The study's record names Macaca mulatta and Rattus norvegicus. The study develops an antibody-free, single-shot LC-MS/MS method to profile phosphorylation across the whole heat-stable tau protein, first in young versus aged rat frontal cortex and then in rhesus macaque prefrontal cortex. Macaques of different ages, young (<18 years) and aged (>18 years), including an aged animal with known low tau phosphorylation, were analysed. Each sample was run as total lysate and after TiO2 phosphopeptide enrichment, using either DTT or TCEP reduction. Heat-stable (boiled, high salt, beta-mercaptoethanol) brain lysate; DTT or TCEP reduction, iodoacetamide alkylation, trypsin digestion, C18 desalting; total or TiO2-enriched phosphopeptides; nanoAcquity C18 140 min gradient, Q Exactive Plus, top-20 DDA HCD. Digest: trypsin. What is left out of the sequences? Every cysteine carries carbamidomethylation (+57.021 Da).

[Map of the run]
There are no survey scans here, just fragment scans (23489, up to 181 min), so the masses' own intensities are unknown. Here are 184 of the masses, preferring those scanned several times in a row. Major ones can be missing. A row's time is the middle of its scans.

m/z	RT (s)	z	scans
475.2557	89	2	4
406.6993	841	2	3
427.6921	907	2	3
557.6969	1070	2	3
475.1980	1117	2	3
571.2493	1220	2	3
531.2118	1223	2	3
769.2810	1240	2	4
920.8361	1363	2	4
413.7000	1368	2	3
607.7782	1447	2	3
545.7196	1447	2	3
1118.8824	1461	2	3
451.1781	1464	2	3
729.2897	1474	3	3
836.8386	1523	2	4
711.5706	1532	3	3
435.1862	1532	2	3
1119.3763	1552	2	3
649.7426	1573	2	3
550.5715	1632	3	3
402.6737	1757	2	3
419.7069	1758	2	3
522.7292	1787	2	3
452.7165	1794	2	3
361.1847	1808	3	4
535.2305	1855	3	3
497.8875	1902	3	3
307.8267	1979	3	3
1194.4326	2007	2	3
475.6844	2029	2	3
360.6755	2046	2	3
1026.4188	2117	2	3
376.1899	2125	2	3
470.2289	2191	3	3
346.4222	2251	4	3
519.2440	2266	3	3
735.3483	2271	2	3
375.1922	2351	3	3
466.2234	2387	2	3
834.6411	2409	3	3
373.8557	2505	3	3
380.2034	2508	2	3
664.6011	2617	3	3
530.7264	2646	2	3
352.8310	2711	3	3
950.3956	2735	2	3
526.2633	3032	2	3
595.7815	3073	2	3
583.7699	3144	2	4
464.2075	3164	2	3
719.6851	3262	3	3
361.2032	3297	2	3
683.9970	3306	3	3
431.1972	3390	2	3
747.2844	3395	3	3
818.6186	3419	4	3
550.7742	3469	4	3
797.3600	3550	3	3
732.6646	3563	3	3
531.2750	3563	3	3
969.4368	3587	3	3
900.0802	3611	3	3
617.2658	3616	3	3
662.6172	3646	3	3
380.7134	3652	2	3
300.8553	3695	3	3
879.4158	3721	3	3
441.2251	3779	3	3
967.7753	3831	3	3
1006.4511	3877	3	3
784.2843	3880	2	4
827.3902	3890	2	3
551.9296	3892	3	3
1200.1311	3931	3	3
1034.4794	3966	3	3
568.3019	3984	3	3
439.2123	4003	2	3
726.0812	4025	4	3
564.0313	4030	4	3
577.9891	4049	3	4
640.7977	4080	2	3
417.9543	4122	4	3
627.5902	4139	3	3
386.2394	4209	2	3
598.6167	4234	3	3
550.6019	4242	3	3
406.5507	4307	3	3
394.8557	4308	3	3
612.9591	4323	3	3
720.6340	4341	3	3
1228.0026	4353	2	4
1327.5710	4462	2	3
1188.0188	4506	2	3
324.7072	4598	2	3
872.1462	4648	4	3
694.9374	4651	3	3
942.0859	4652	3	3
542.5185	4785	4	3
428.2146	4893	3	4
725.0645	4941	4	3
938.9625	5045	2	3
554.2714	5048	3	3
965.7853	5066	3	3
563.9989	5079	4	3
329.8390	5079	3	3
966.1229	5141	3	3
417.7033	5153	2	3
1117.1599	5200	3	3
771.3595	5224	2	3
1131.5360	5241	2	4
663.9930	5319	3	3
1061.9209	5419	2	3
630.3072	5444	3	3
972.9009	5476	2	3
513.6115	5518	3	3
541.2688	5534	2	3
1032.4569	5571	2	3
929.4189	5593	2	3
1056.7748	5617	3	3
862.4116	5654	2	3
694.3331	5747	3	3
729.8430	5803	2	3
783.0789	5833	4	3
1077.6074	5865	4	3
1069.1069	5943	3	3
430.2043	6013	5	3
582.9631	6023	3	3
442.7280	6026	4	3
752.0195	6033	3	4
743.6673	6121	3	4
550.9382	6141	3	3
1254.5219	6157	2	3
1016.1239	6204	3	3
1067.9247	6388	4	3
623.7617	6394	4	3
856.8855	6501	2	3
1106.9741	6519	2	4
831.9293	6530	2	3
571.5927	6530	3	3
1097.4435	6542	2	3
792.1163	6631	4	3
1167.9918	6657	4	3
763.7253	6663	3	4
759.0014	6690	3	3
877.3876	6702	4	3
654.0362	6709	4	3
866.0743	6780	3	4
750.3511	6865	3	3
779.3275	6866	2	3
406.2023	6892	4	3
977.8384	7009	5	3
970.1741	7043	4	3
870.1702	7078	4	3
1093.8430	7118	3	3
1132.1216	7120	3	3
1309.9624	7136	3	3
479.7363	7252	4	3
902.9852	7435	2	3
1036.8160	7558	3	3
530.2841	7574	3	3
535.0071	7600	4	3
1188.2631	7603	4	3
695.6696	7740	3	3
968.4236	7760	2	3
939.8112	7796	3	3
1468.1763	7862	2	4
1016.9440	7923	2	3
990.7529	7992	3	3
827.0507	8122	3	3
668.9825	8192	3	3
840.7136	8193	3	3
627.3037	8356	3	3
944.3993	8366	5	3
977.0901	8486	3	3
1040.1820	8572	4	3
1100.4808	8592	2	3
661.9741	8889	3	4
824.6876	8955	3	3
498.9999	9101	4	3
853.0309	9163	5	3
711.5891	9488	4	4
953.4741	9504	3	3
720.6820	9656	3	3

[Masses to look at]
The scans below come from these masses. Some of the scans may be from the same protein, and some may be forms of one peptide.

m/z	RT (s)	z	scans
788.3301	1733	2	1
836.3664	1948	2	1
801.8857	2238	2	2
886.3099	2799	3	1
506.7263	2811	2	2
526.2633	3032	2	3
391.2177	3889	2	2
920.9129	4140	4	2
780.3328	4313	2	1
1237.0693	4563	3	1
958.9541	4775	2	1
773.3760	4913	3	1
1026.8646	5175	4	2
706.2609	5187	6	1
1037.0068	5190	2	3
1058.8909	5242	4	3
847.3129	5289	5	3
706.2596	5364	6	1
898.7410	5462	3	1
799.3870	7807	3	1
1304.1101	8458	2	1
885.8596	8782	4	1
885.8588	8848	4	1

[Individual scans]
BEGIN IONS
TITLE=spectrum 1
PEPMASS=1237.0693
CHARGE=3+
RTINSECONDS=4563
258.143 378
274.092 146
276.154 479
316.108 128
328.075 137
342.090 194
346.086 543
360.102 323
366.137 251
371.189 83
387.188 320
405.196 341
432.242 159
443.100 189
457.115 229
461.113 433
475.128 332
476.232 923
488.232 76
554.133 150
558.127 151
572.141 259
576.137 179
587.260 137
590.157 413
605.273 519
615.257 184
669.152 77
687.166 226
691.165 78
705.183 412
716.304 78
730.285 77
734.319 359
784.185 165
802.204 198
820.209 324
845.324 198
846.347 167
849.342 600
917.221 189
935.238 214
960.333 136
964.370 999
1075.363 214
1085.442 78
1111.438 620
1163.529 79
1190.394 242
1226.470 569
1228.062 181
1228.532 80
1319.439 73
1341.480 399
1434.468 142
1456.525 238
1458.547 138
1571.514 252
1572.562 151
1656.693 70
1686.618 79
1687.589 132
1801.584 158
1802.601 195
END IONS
Peak assignments: 276.154: y2 | 405.196: y3 | 476.232: y4 | 605.273: y5 | 734.319: y6 | 849.342: y7 | 964.370: y8 | 1111.438: y9 | 1226.470: y10 | 1341.480: y11 | 1456.525: y12 | 1571.514: y13 | 1801.584: y15 | 371.189: b4 | 615.257: b6 | 730.285: b7 | 845.324: b8 | 960.333: b9 | 1075.363: b10 | 1190.394: b11 | 1319.439: b12 | 1434.468: b13 | 258.143: y2-H2O | 387.188: y3-H2O | 587.260: y5-H2O | 716.304: y6-H2O | 342.090: DED-H2O internal | 346.086: DDD internal | 360.102: DED internal | 461.113: DDDD internal | 475.128: DEDD internal | 1802.601: y15 isotope
Ranked matches:
#1 LAADEDDDDDDEDDDDEDDDDDDFDDEEAEEK, secure, 99%
From: Nucleophosmin (NPM1, F7AWJ2)

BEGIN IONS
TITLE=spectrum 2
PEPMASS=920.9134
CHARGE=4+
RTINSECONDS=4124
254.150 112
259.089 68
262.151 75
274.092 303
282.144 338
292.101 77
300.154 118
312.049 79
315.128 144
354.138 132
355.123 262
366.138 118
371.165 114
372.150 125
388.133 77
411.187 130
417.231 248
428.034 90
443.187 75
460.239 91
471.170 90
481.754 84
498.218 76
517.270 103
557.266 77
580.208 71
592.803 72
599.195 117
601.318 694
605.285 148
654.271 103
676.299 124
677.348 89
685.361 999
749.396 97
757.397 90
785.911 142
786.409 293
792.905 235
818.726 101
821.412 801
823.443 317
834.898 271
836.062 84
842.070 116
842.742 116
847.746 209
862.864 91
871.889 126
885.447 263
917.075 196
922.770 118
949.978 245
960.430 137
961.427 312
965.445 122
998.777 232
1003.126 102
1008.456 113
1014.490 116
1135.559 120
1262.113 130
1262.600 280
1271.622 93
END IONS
Peak assignments: 417.231: y7++ | 481.754: y8++ | 517.270: y9++ | 601.318: y11++ | 685.361: y13++ | 749.396: y14++ | 792.905: y15++ | 821.412: y16++ | 885.447: y17++ | 949.978: y18++ | 1014.490: y19++ | 1135.559: y21++ | 757.397: y21+++ | 300.154: b3 | 592.803: y11-NH3++ | 282.144: b3-H2O | 411.187: b4-H2O | 654.271: b6-H2O | 259.089: EE internal | 371.165: QQN internal | 372.150: N[+0.9840]QQ internal | 388.133: EEE internal
Ranked matches:
#1 EVAEN[+0.9840]QQNQS[+79.9663]SDLEEEKGSQPAPAAESQSSLRR, outside chance, 25%
#2 EVAENQQNQS[+79.9663]SDLEEEKGSQPAPAAESQSSLRR at M+1, outside chance, 25%
#3 EVAENQQNQSS[+79.9663]DLEEEKGSQPAPAAESQSSLRR at M+1, outside chance, 15%
#4 EVAENQQN[+0.9840]QS[+79.9663]SDLEEEKGSQPAPAAESQSSLRR, outside chance, 15%
From: Erythrocyte membrane protein band 4.1 like 2 (EPB41L2, F7BWK5), if the peptide is right

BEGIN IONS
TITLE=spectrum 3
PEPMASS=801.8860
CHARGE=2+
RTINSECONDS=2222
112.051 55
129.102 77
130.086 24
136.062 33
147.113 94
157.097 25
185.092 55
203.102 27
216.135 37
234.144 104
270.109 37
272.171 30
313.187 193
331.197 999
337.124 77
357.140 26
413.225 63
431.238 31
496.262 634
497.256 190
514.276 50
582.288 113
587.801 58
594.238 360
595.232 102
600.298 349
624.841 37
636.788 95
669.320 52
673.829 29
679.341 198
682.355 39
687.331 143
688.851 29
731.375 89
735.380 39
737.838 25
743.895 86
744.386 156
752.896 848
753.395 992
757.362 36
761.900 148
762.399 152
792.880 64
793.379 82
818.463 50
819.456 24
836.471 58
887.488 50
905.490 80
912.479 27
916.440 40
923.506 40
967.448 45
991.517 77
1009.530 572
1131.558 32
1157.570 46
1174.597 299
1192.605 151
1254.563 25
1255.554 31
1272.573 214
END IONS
Peak assignments: 147.113: y1 | 234.144: y2 | 331.197: y3 | 600.298: y6 | 687.331: y7 | 912.479: y9 | 1009.530: y10 | 673.829: y12++ | 413.225: b4 | 594.238: b5 | 916.440: b8 | 1272.573: b12 | 636.788: b12++ | 129.102: y1-H2O | 130.086: y1-NH3 | 216.135: y2-H2O | 313.187: y3-H2O | 582.288: y6-H2O | 669.320: y7-H2O | 991.517: y10-H2O | 624.841: y12-H3PO4++ | 757.362: y14-H2O++ | 496.262: b5-H3PO4 | 818.463: b8-H3PO4 | 905.490: b9-H3PO4 | 1174.597: b12-H3PO4 | 1254.563: b12-H2O | 1255.554: b12-NH3 | 587.801: b12-H3PO4++ | 752.896: p-H3PO4++ | 792.880: p-H2O++ | 793.379: p-NH3++ | 157.097: SP-CO internal | 185.092: SP internal | 270.109: PGD internal | 357.140: SPGD internal | 753.395: p-H3PO4++ isotope
Ranked matches:
#1 AANRT[+79.9663]PPKSPGDPSK, secure, 99%
From: Tubulin polymerization-promoting protein (TPPP, F6YD17)

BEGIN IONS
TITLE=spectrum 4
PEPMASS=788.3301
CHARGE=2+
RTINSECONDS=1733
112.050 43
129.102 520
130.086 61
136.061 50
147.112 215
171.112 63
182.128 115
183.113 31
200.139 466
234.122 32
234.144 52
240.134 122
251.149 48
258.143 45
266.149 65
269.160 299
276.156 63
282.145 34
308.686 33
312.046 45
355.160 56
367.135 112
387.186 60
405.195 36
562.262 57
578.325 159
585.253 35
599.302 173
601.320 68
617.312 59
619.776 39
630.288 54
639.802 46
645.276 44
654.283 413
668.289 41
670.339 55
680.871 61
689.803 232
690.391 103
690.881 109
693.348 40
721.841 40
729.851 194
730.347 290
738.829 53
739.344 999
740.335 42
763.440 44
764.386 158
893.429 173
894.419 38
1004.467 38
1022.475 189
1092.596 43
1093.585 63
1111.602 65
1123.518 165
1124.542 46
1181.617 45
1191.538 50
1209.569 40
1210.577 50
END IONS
Peak assignments: 147.112: y1 | 234.144: y2 | 578.325: y5 | 693.348: y6 | 764.386: y7 | 893.429: y8 | 1022.475: y9 | 1123.518: y10 | 562.262: y10++ | 619.776: y11++ | 171.112: b2 | 129.102: y1-H2O | 130.086: y1-NH3 | 405.195: y4-NH3 | 1004.467: y9-H2O | 654.283: y12-H3PO4++ | 689.803: y13-H3PO4++ | 240.134: b3-H3PO4 | 355.160: b4-H3PO4 | 585.253: b6-H3PO4 | 739.344: p-H3PO4++
Ranked matches:
#1 VAS[+79.9663]DTEEADRTSSK, secure, 99%
From: Arginine-glutamic acid dipeptide repeats protein (RERE, F7GDT6)

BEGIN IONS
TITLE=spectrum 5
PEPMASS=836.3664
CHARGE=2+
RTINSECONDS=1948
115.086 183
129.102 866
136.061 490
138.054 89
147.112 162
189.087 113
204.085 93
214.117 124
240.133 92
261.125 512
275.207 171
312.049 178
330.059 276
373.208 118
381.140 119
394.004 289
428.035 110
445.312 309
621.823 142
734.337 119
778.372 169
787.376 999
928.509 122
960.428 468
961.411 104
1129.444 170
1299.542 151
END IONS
Peak assignments: none
Ranked matches: none found

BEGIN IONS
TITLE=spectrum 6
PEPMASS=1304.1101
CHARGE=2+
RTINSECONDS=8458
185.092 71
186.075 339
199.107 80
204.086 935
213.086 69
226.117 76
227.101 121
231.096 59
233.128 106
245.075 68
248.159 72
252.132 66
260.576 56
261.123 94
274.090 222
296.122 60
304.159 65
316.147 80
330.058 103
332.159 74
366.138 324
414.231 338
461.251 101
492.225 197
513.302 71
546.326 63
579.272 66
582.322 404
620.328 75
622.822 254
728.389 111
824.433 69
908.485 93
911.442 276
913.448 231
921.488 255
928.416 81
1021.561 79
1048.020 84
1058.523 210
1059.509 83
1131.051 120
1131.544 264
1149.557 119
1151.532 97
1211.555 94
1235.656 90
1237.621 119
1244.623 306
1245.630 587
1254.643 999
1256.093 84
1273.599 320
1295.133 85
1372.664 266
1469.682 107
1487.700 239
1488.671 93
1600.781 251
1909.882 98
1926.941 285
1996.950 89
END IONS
Peak assignments: 248.159: y2 | 492.225: y4 | 620.328: y5 | 911.442: y8 | 1058.523: y9 | 1273.599: y11 | 1372.664: y12 | 1487.700: y13 | 1469.682: y13-H2O | 1131.544: b22-H3PO4++
Ranked matches:
#1 KLGGDGS[+79.9663]PTQVDVSQFGSFKEDTK, uncertain, 60%
#2 KLGGDGSPT[+79.9663]QVDVSQFGSFKEDTK, outside chance, 30%
From: Microtubule-associated protein 1B (Map1b, P15205, Rattus norvegicus)

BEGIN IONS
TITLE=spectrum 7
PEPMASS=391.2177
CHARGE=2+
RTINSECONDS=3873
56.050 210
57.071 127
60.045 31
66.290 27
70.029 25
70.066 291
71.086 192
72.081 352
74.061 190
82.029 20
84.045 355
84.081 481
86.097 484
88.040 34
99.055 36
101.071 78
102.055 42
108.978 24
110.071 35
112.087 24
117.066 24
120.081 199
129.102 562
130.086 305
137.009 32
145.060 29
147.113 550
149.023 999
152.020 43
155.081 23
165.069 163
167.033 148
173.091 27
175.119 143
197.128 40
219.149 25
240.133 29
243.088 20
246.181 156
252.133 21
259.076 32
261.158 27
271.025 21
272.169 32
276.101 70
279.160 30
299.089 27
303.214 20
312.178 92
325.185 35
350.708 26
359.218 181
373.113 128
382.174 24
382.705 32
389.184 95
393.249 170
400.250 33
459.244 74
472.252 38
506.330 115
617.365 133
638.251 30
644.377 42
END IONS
Peak assignments: 147.113: y1 | 246.181: y2 | 393.249: y3 | 506.330: y4 | 276.101: b3 | 389.184: b4 | 129.102: y1-H2O | 130.086: y1-NH3 | 382.705: p-NH3++ | 60.045: Imm-S | 72.081: Imm-V | 84.081: Imm-K-NH3 | 86.097: Imm-L/I | 120.081: Imm-F
Ranked matches:
#1 MGSLFVK, uncertain, 45%
#2 SGLMFVK, outside chance, 10%

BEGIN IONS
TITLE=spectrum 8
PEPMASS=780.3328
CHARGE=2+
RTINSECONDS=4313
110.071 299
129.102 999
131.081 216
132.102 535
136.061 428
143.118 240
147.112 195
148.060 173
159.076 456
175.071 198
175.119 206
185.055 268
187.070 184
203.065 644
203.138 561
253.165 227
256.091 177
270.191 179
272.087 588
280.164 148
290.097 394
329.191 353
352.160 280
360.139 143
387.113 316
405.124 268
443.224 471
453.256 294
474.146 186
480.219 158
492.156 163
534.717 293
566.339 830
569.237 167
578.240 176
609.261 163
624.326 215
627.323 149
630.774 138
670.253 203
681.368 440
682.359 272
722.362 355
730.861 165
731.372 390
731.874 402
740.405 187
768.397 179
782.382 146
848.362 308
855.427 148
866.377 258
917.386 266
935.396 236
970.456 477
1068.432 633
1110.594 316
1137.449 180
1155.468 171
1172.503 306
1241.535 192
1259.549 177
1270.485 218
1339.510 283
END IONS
Peak assignments: 132.102: y1 | 203.138: y2 | 270.191: b2 | 866.377: b7 | 1068.432: b9 | 534.717: b9++ | 1155.468: b10 | 578.240: b10++ | 1270.485: b11 | 253.165: b2-NH3 | 453.256: b4-H3PO4 | 566.339: b5-H3PO4 | 681.368: b6-H3PO4 | 768.397: b7-H3PO4 | 848.362: b7-H2O | 855.427: b8-H3PO4 | 935.396: b8-H2O | 970.456: b9-H3PO4 | 1137.449: b10-H2O | 569.237: b10-H2O++ | 1172.503: b11-H3PO4 | 1259.549: b12-H3PO4 | 1339.510: b12-H2O | 670.253: b12-H2O++ | 272.087: DSS-H2O internal | 290.097: DSS internal | 405.124: DSSD internal
Ranked matches:
#1 LRNS[+79.9663]LDSSDSDSAL, secure, 99%
From: Uncharacterized protein C11orf96 homolog (Ag2, A8IHN8, Rattus norvegicus)

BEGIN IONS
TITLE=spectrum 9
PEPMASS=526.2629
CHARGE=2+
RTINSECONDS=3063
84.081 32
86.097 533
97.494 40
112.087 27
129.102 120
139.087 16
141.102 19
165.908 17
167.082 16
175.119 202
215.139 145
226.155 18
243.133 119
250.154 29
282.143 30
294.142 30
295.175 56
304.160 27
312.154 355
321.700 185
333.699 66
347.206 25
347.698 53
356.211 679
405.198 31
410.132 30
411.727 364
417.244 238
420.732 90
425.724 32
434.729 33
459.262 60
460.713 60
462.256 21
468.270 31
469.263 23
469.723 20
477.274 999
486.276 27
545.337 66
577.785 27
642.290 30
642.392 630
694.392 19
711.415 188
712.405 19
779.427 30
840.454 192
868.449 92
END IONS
Peak assignments: 175.119: y1 | 304.160: y2 | 417.244: y3 | 545.337: y4 | 642.392: y5 | 321.700: y5++ | 405.198: y6++ | 469.723: y7++ | 243.133: b2 | 410.132: b3 | 711.415: y6-H3PO4 | 356.211: y6-H3PO4++ | 840.454: y7-H3PO4 | 420.732: y7-H3PO4++ | 460.713: y7-H2O++ | 312.154: b3-H3PO4 | 779.427: b7-H3PO4 | 215.139: a2 | 477.274: p-H3PO4++ | 226.155: PK internal | 84.081: Imm-K-NH3 | 86.097: Imm-L/I | 112.087: Imm-R-NH3
Ranked matches:
#1 IES[+79.9663]PKLER, secure, 99%
From: Heat shock protein 105 kDa (HSPH1, F6S529)

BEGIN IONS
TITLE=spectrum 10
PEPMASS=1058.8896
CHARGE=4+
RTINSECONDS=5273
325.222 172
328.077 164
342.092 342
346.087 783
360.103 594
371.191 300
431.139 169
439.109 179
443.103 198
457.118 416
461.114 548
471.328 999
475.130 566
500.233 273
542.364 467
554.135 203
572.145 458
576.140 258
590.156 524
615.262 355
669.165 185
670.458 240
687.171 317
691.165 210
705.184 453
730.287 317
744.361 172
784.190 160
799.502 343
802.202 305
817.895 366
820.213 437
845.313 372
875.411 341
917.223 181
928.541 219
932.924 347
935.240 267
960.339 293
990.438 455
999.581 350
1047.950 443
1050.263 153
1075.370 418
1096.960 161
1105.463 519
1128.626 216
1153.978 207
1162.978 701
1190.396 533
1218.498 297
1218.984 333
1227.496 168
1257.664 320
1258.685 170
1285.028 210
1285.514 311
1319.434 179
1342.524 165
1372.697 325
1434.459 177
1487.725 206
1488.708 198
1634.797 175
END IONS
Against scan 1, this peptide measures about 523.34 Da heavier. Recurring here: scan 1's b6, b7, b8, b9, b10, b11, b12 and b13. Moved by the same mass: scan 1's y2 to 799.502 (y7 here), y3 to 928.541 (y8 here), y4 to 999.581 (y9 here), y5 to 1128.626 (y10 here), y6 to 1257.664 (y11 here).
Peak assignments: 471.328: y4 | 542.364: y5 | 670.458: y6 | 799.502: y7 | 928.541: y8 | 999.581: y9 | 1128.626: y10 | 1257.664: y11 | 1372.697: y12 | 1487.725: y13 | 744.361: y13++ | 1634.797: y14 | 817.895: y14++ | 875.411: y15++ | 932.924: y16++ | 990.438: y17++ | 1047.950: y18++ | 1105.463: y19++ | 1162.978: y20++ | 1227.496: y21++ | 1342.524: y23++ | 371.191: b4 | 500.233: b5 | 615.262: b6 | 730.287: b7 | 845.313: b8 | 960.339: b9 | 1075.370: b10 | 1190.396: b11 | 1319.434: b12 | 1434.459: b13 | 1096.960: y19-NH3++ | 1153.978: y20-H2O++ | 1218.498: y21-H2O++ | 1218.984: y21-NH3++ | 325.222: PVK internal | 342.092: DED-H2O internal | 346.087: DDD internal | 360.103: DED internal | 431.139: ADED internal | 461.114: DDDD internal | 475.130: DEDD internal
Ranked matches:
#1 LAADEDDDDDDEDDDDEDDDDDDFDDEEAEEKAPVKK, secure, 99%
From: Nucleophosmin (NPM1, F7AWJ2)

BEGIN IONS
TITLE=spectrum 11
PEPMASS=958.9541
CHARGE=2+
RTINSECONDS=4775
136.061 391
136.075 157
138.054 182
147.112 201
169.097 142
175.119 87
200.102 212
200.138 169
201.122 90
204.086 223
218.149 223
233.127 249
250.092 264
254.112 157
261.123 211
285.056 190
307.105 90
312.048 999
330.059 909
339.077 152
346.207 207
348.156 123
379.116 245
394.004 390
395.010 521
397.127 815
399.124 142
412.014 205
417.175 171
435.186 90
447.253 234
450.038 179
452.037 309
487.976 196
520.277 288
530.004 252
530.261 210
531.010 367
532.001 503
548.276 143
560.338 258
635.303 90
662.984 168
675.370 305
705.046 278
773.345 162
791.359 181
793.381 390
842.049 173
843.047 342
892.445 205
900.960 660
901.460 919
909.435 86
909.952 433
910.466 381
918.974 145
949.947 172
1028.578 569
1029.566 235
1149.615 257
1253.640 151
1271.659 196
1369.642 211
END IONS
Peak assignments: 147.112: y1 | 218.149: y2 | 346.207: y3 | 447.253: y4 | 560.338: y5 | 675.370: y6 | 1028.578: y9 | 1369.642: y12 | 261.123: b2 | 348.156: b3 | 435.186: b4 | 548.276: b5 | 635.303: b6 | 200.138: y2-H2O | 201.122: y2-NH3 | 1271.659: y12-H3PO4 | 417.175: b4-H2O | 530.261: b5-H2O | 791.359: b8-H3PO4 | 233.127: a2 | 520.277: a5 | 909.952: p-H3PO4++ | 949.947: p-H2O++ | 136.075: Imm-Y
Ranked matches:
#1 YPSSISSS[+79.9663]PQKDLTQAK, favoured, 80%
#2 YPSSISS[+79.9663]SPQKDLTQAK, outside chance, 15%
From: UBA domain-containing protein (EGK_01352, G7MDT8)

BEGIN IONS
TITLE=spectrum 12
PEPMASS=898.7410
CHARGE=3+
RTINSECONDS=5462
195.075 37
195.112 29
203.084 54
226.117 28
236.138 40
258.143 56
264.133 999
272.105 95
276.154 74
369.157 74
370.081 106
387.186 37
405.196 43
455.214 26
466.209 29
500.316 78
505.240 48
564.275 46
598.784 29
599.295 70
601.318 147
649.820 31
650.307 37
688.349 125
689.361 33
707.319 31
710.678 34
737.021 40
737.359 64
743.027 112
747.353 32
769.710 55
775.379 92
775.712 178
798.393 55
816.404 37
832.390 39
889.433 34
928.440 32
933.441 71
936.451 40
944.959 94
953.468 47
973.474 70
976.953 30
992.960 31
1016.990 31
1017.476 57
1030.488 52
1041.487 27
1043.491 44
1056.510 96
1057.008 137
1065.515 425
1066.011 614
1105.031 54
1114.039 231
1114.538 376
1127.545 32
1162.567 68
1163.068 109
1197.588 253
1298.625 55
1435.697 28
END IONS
Peak assignments: none
Ranked matches: no peptide assigned

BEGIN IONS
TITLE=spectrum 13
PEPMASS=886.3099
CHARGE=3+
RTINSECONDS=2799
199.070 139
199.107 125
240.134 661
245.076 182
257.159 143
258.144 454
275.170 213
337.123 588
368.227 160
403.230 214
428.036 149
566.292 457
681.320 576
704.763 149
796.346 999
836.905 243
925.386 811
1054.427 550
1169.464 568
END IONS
Peak assignments: 275.170: y2 | 403.230: y3 | 566.292: y4 | 681.320: y5 | 796.346: y6 | 925.386: y7 | 1054.427: y8 | 1169.464: y9 | 258.144: b2 | 257.159: y2-H2O | 240.134: b2-H2O | 368.227: b3-H2O | 245.076: DE internal
Ranked matches:
#1 EKKS[+79.9663]LDS[+79.9663]DES[+79.9663]EDEEDDYQQK, outside chance, 35%
From: PDGFA associated protein 1 (PDAP1, F7BKG0), if the peptide is right

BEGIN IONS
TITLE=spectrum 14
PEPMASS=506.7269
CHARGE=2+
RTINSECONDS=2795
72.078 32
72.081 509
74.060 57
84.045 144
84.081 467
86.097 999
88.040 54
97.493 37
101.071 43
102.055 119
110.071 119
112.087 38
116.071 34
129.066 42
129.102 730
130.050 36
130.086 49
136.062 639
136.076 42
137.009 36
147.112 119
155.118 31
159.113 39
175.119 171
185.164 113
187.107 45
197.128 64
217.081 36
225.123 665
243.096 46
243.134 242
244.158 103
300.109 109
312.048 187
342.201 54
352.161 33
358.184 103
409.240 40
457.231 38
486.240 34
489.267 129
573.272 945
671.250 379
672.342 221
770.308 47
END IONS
Peak assignments: 175.119: y1 | 671.250: y5 | 130.050: b1 | 243.134: b2 | 342.201: b3 | 358.184: y3-H3PO4 | 486.240: y4-H3PO4 | 573.272: y5-H3PO4 | 672.342: y6-H3PO4 | 225.123: b2-H2O | 102.055: a1 | 159.113: VS-CO internal | 187.107: VS internal | 72.081: Imm-V | 84.045: Imm-Q-NH3 | 86.097: Imm-L/I | 101.071: Imm-Q | 112.087: Imm-R-NH3
Ranked matches:
#1 [+42.0106]-SLVSQNS[+79.9663]R, probable, 95%
From: Melanoma-associated antigen E1 (Magee1, A1A5P9, Rattus norvegicus)

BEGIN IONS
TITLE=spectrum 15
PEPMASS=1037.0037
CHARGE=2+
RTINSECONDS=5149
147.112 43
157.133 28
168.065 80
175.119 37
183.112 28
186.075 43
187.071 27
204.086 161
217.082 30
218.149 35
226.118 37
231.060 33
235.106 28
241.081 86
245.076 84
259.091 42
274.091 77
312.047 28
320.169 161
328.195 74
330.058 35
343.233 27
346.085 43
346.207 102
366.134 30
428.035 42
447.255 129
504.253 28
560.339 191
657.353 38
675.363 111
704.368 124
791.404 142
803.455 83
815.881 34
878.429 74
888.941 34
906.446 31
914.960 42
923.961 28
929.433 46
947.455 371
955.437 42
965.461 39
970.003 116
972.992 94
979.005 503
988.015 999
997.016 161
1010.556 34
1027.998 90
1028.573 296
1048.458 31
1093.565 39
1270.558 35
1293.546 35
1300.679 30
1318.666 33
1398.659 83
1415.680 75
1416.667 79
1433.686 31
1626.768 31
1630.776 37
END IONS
Peak assignments: 147.112: y1 | 218.149: y2 | 346.207: y3 | 447.255: y4 | 560.339: y5 | 675.363: y6 | 803.455: y7 | 1028.573: y9 | 320.169: b2 | 504.253: b4 | 704.368: b6 | 791.404: b7 | 878.429: b8 | 1270.558: b11 | 1398.659: b12 | 1626.768: b14 | 328.195: y3-H2O | 657.353: y6-H2O | 1010.556: y9-H2O | 947.455: b9-H3PO4 | 1300.679: b12-H3PO4 | 1415.680: b13-H3PO4 | 914.960: b17-H3PO4++ | 955.437: b17-NH3++ | 988.015: p-H3PO4++ | 1027.998: p-H2O++ | 226.118: PQ internal
Ranked matches:
#1 RYPSSISSS[+79.9663]PQKDLTQAK, secure, 99%
From: UBA domain-containing protein (EGK_01352, G7MDT8)

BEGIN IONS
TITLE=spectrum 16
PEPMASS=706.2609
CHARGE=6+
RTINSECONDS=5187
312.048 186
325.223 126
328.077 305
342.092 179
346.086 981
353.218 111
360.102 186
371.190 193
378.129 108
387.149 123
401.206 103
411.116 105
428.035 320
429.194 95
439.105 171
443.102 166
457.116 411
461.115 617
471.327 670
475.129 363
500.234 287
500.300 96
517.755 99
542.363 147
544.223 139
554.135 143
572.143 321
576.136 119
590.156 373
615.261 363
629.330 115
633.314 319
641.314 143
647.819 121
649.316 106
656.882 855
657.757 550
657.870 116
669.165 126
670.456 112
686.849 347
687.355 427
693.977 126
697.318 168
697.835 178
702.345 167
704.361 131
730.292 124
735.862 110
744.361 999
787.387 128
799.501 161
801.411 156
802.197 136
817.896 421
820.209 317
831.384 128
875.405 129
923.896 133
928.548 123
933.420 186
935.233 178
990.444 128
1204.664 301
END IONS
The same neutral mass as scan 10, in a different charge state. Recurring here: that scan's y5, y6, y7, y8, y13++, y14++, y15++ and y17++.
Peak assignments: 471.327: y4 | 542.363: y5 | 670.456: y6 | 799.501: y7 | 928.548: y8 | 500.300: y9++ | 629.330: y11++ | 686.849: y12++ | 744.361: y13++ | 817.896: y14++ | 875.405: y15++ | 990.444: y17++ | 371.190: b4 | 500.234: b5 | 615.261: b6 | 730.292: b7 | 325.223: PVK internal | 342.092: DED-H2O internal | 346.086: DDD internal | 360.102: DED internal | 378.129: DDF internal | 387.149: AADE internal | 461.115: DDDD internal | 475.129: DEDD internal | 687.355: y12++ isotope
Ranked matches:
#1 LAADEDDDDDDEDDDDEDDDDDDFDDEEAEEKAPVKK, probable, 90%
From: Nucleophosmin (NPM1, F7AWJ2)

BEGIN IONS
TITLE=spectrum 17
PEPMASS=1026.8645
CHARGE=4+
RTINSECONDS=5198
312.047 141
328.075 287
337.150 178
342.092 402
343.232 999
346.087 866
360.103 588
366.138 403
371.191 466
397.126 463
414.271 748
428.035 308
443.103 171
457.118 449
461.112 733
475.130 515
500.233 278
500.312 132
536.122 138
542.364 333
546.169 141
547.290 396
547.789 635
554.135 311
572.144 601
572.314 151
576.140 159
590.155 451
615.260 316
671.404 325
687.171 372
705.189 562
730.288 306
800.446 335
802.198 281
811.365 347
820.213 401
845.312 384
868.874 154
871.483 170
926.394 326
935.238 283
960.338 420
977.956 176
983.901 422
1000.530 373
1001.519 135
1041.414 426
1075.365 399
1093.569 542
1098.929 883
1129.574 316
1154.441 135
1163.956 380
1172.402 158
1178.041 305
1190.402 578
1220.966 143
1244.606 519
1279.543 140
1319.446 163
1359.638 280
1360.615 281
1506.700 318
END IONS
Against scan 16, this peptide measures about 128.09 Da lighter. Shared peaks include that scan's b4, b5, b6 and b7. Moved by the same mass: that scan's y4 to 343.232 (y3 here), y5 to 414.271 (y4 here), y6 to 542.364 (y5 here), y7 to 671.404 (y6 here), y8 to 800.446 (y7 here).
Peak assignments: 343.232: y3 | 414.271: y4 | 542.364: y5 | 671.404: y6 | 800.446: y7 | 871.483: y8 | 1000.530: y9 | 1129.574: y10 | 1244.606: y11 | 1359.638: y12 | 1506.700: y13 | 811.365: y14++ | 868.874: y15++ | 926.394: y16++ | 983.901: y17++ | 1041.414: y18++ | 1098.929: y19++ | 1220.966: y21++ | 371.191: b4 | 500.233: b5 | 615.260: b6 | 730.288: b7 | 845.312: b8 | 960.338: b9 | 1075.365: b10 | 1190.402: b11 | 1319.446: b12 | 1154.441: y20-H2O++ | 342.092: DED-H2O internal | 346.087: DDD internal | 360.103: DED internal | 461.112: DDDD internal | 475.130: DEDD internal
Ranked matches:
#1 LAADEDDDDDDEDDDDEDDDDDDFDDEEAEEKAPVK, secure, 99%
From: Nucleophosmin (NPM1, F7AWJ2)

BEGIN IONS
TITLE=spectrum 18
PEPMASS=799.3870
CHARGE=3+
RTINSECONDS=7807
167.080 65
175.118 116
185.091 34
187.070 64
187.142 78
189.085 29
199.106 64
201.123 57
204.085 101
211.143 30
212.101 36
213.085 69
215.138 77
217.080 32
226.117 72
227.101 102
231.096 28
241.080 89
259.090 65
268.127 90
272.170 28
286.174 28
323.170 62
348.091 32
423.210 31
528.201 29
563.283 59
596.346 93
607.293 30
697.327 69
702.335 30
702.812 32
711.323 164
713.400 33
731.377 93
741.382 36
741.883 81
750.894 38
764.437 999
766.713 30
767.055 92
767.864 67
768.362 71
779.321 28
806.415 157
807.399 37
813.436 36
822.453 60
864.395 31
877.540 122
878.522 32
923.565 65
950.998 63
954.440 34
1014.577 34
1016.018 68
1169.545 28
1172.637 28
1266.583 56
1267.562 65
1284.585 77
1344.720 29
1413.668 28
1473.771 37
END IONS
Peak assignments: 175.118: y1 | 596.346: y6 | 764.437: y8 | 1014.577: y10 | 1172.637: y12 | 1344.720: y14 | 1016.018: y20++ | 813.436: y17-NH3++ | 167.080: b2-H3PO4 | 268.127: b3-H3PO4 | 348.091: b3-H2O | 528.201: b5-H3PO4 | 954.440: b9-H3PO4 | 1284.585: b13-H3PO4 | 711.323: b14-H3PO4++ | 767.864: b15-H3PO4++ | 766.713: p-H3PO4+++ | 199.106: PT internal | 211.143: LP internal | 768.362: b15-H3PO4++ isotope
Ranked matches:
#1 S[+79.9663]PTMEQAVQTASAHLPAPAPVGR, probable, 85%
From: LSM14A mRNA processing body assembly factor (LSM14A, A0A1D5R7S2)

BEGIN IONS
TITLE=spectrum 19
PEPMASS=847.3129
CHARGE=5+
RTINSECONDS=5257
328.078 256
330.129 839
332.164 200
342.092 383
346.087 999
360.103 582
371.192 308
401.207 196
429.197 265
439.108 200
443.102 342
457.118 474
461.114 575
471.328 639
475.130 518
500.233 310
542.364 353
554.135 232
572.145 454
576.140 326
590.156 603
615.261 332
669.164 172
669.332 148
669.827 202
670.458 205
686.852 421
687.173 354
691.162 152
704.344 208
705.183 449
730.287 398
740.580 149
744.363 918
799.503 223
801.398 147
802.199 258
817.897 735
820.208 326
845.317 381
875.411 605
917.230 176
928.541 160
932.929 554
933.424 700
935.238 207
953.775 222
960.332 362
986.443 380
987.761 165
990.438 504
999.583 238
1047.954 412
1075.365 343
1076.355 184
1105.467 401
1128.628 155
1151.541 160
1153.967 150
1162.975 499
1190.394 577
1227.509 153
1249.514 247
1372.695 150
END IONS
The same neutral mass as scan 10, in a different charge state and at about the same time. Recurring here: scan 10's y14++, y15++, y16++, y17++, y18++, y19++, y20++ and y21++.
Peak assignments: 471.328: y4 | 542.364: y5 | 670.458: y6 | 799.503: y7 | 928.541: y8 | 999.583: y9 | 1128.628: y10 | 1372.695: y12 | 686.852: y12++ | 744.363: y13++ | 817.897: y14++ | 875.411: y15++ | 932.929: y16++ | 990.438: y17++ | 1047.954: y18++ | 1105.467: y19++ | 1162.975: y20++ | 1227.509: y21++ | 371.192: b4 | 500.233: b5 | 615.261: b6 | 730.287: b7 | 845.317: b8 | 960.332: b9 | 1075.365: b10 | 1190.394: b11 | 1153.967: y20-H2O++ | 330.129: EEA internal | 342.092: DED-H2O internal | 346.087: DDD internal | 360.103: DED internal | 461.114: DDDD internal | 475.130: DEDD internal | 933.424: y16++ isotope
Ranked matches:
#1 LAADEDDDDDDEDDDDEDDDDDDFDDEEAEEKAPVKK, secure, 99%
From: Nucleophosmin (NPM1, F7AWJ2)

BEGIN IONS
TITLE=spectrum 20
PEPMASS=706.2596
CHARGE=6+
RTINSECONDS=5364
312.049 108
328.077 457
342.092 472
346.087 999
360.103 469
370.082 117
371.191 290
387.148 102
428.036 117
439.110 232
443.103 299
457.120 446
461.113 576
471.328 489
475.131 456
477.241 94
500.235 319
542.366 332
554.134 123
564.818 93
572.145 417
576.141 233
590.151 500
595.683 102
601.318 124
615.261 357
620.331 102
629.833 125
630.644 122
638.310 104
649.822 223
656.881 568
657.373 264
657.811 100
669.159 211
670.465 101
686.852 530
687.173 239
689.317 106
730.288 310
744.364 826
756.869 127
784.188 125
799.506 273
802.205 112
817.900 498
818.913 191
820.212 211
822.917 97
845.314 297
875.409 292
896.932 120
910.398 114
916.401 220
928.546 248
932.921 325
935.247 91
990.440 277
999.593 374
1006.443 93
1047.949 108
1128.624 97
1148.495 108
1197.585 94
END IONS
Same precursor as scan 16, but 3 min later. The peaks in common include that scan's y6, y7, y8, y12++, y13++, y14++, y15++ and y17++.
Peak assignments: 471.328: y4 | 542.366: y5 | 670.465: y6 | 799.506: y7 | 928.546: y8 | 999.593: y9 | 1128.624: y10 | 564.818: y10++ | 686.852: y12++ | 744.364: y13++ | 817.900: y14++ | 875.409: y15++ | 932.921: y16++ | 990.440: y17++ | 1047.949: y18++ | 371.191: b4 | 500.235: b5 | 615.261: b6 | 730.288: b7 | 845.314: b8 | 620.331: y11-H2O++ | 342.092: DED-H2O internal | 346.087: DDD internal | 360.103: DED internal | 387.148: AADE internal | 461.113: DDDD internal | 475.131: DEDD internal
Ranked matches:
#1 LAADEDDDDDDEDDDDEDDDDDDFDDEEAEEKAPVKK, secure, 99%
From: Nucleophosmin (NPM1, F7AWJ2)

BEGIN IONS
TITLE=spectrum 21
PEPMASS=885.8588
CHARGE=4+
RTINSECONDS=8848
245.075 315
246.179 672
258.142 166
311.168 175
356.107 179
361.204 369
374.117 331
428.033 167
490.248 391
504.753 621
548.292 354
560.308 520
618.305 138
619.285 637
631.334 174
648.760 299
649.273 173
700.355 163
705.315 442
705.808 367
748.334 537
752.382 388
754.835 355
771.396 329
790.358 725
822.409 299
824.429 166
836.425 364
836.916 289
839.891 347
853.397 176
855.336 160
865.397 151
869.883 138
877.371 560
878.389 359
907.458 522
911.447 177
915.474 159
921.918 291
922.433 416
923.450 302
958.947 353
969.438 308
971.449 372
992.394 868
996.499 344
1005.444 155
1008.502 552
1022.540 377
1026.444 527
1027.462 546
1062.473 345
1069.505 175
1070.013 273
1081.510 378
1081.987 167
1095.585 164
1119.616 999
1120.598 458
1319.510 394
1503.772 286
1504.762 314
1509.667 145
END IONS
Peak assignments: 246.179: y2 | 361.204: y3 | 490.248: y4 | 619.285: y5 | 748.334: y6 | 877.371: y7 | 992.394: y8 | 649.273: b12++ | 705.808: b13++ | 1509.667: b14 | 969.438: b18++ | 1062.473: b20++ | 1319.510: y11-H3PO4 | 790.358: b8-H3PO4 | 258.142: ISG internal | 356.107: EED-H2O internal | 374.117: EED internal
Ranked matches:
#1 CGS[+79.9663]GPVHISGQHLVAVEEDAES[+79.9663]EDEEEEDVK, uncertain, 50%
#2 CGSGPVHIS[+79.9663]GQHLVAVEEDAES[+79.9663]EDEEEEDVK, outside chance, 35%
From: Nucleophosmin (NPM1, F7AWJ2)

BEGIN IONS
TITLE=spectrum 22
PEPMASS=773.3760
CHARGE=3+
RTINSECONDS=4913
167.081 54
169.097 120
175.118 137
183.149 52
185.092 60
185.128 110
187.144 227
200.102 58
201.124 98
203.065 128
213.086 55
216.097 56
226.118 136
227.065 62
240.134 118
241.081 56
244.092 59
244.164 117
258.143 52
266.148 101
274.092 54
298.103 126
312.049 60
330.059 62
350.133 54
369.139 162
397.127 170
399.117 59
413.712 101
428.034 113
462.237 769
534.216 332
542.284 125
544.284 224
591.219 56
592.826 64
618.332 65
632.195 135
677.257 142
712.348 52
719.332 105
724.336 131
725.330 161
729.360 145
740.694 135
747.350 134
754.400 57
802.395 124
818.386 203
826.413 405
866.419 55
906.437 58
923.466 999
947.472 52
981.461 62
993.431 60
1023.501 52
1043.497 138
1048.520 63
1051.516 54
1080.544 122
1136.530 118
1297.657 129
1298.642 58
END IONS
Peak assignments: 175.118: y1 | 544.284: y5 | 729.360: y7 | 826.413: y8 | 413.712: y8++ | 923.466: y9 | 462.237: y9++ | 1051.516: y10 | 724.336: b6 | 906.437: y9-NH3 | 1297.657: b12-H3PO4 | 1023.501: b20-H3PO4++
Ranked matches:
#1 T[+79.9663]LDKVSLEETAQPPNAPQGSR, uncertain, 50%
#2 TLDKVS[+79.9663]LEETAQPPNAPQGSR, outside chance, 30%
#3 TLDKVSLEET[+79.9663]AQPPNAPQGSR, outside chance, 10%
From: PYM homolog 1, exon junction complex associated factor (PYM1, F7GQZ0)

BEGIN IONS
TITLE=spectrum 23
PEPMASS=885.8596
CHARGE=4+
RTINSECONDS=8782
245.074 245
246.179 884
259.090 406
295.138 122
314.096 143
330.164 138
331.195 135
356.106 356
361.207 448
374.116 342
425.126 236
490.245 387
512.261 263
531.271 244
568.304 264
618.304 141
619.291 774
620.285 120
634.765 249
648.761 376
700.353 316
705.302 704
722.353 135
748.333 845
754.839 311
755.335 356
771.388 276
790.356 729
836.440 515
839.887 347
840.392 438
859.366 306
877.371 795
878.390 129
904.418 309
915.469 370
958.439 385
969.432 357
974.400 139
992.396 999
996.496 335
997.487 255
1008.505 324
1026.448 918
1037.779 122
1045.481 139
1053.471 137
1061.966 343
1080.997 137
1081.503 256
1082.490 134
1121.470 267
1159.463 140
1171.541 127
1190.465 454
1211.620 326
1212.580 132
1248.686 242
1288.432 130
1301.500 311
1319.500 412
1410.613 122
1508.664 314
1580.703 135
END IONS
Peak assignments: 246.179: y2 | 361.207: y3 | 490.245: y4 | 619.291: y5 | 748.333: y6 | 877.371: y7 | 992.396: y8 | 1121.470: y9 | 1288.432: y10 | 1410.613: b13 | 755.335: b14++ | 1580.703: b15 | 840.392: b16++ | 969.432: b18++ | 859.366: y7-H2O | 974.400: y8-H2O | 1190.465: y10-H3PO4 | 1319.500: y11-H3PO4 | 790.356: b8-H3PO4 | 1053.471: b20-H2O++ | 245.074: ED internal | 259.090: EE internal | 356.106: EED-H2O internal | 374.116: EED internal
Ranked matches:
#1 CGS[+79.9663]GPVHISGQHLVAVEEDAES[+79.9663]EDEEEEDVK, uncertain, 55%
#2 CGSGPVHIS[+79.9663]GQHLVAVEEDAES[+79.9663]EDEEEEDVK, uncertain, 40%
From: Nucleophosmin (NPM1, F7AWJ2)

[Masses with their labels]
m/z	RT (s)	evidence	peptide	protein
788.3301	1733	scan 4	VAS[+79.9663]DTEEADRTSSK	RERE
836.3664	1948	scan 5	unlabelled	-
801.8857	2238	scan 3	AANRT[+79.9663]PPKSPGDPSK	TPPP
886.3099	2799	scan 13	EKKS[+79.9663]LDS[+79.9663]DES[+79.9663]EDEEDDYQQK (only a guess)	PDAP1, if the peptide is right
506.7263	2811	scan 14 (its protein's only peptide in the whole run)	[+42.0106]-SLVSQNS[+79.9663]R	Magee1 (rests on one peptide)
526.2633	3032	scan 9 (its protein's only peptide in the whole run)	IES[+79.9663]PKLER	HSPH1 (rests on one peptide)
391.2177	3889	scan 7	MGSLFVK (only a guess)	-
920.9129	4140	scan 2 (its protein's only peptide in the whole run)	EVAEN[+0.9840]QQNQS[+79.9663]SDLEEEKGSQPAPAAESQSSLRR (only a guess)	EPB41L2, if the peptide is right (rests on one peptide)
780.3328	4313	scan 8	LRNS[+79.9663]LDSSDSDSAL	Ag2
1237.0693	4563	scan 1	LAADEDDDDDDEDDDDEDDDDDDFDDEEAEEK	NPM1
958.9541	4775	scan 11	YPSSISSS[+79.9663]PQKDLTQAK (site uncertain)	UBA domain-containing protein (G7MDT8)
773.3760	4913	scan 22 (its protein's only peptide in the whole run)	T[+79.9663]LDKVSLEETAQPPNAPQGSR (site uncertain)	PYM1 (rests on one peptide)
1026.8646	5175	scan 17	LAADEDDDDDDEDDDDEDDDDDDFDDEEAEEKAPVK	NPM1
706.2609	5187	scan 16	LAADEDDDDDDEDDDDEDDDDDDFDDEEAEEKAPVKK	NPM1
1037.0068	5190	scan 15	RYPSSISSS[+79.9663]PQKDLTQAK	UBA domain-containing protein (G7MDT8)
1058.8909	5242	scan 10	LAADEDDDDDDEDDDDEDDDDDDFDDEEAEEKAPVKK	NPM1
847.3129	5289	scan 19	LAADEDDDDDDEDDDDEDDDDDDFDDEEAEEKAPVKK	NPM1
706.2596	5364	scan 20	LAADEDDDDDDEDDDDEDDDDDDFDDEEAEEKAPVKK	NPM1
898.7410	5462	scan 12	unlabelled	-
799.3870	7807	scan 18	S[+79.9663]PTMEQAVQTASAHLPAPAPVGR	LSM14A
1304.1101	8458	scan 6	KLGGDGS[+79.9663]PTQVDVSQFGSFKEDTK (site uncertain)	Map1b
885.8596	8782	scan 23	CGS[+79.9663]GPVHISGQHLVAVEEDAES[+79.9663]EDEEEEDVK (site uncertain)	NPM1
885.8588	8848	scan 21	CGS[+79.9663]GPVHISGQHLVAVEEDAES[+79.9663]EDEEEEDVK (site uncertain)	NPM1

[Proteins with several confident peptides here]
- Scans 1, 10, 16, 17, 19, 20, 21 and 23: 4 peptides of Nucleophosmin (NPM1, F7AWJ2). These scans cover residues 104-134 and 158-194 of its 294 residues.
- Scans 11 and 15: 2 peptides of UBA domain-containing protein (EGK_01352, G7MDT8). These scans cover residues 603-620 of its 1089 residues.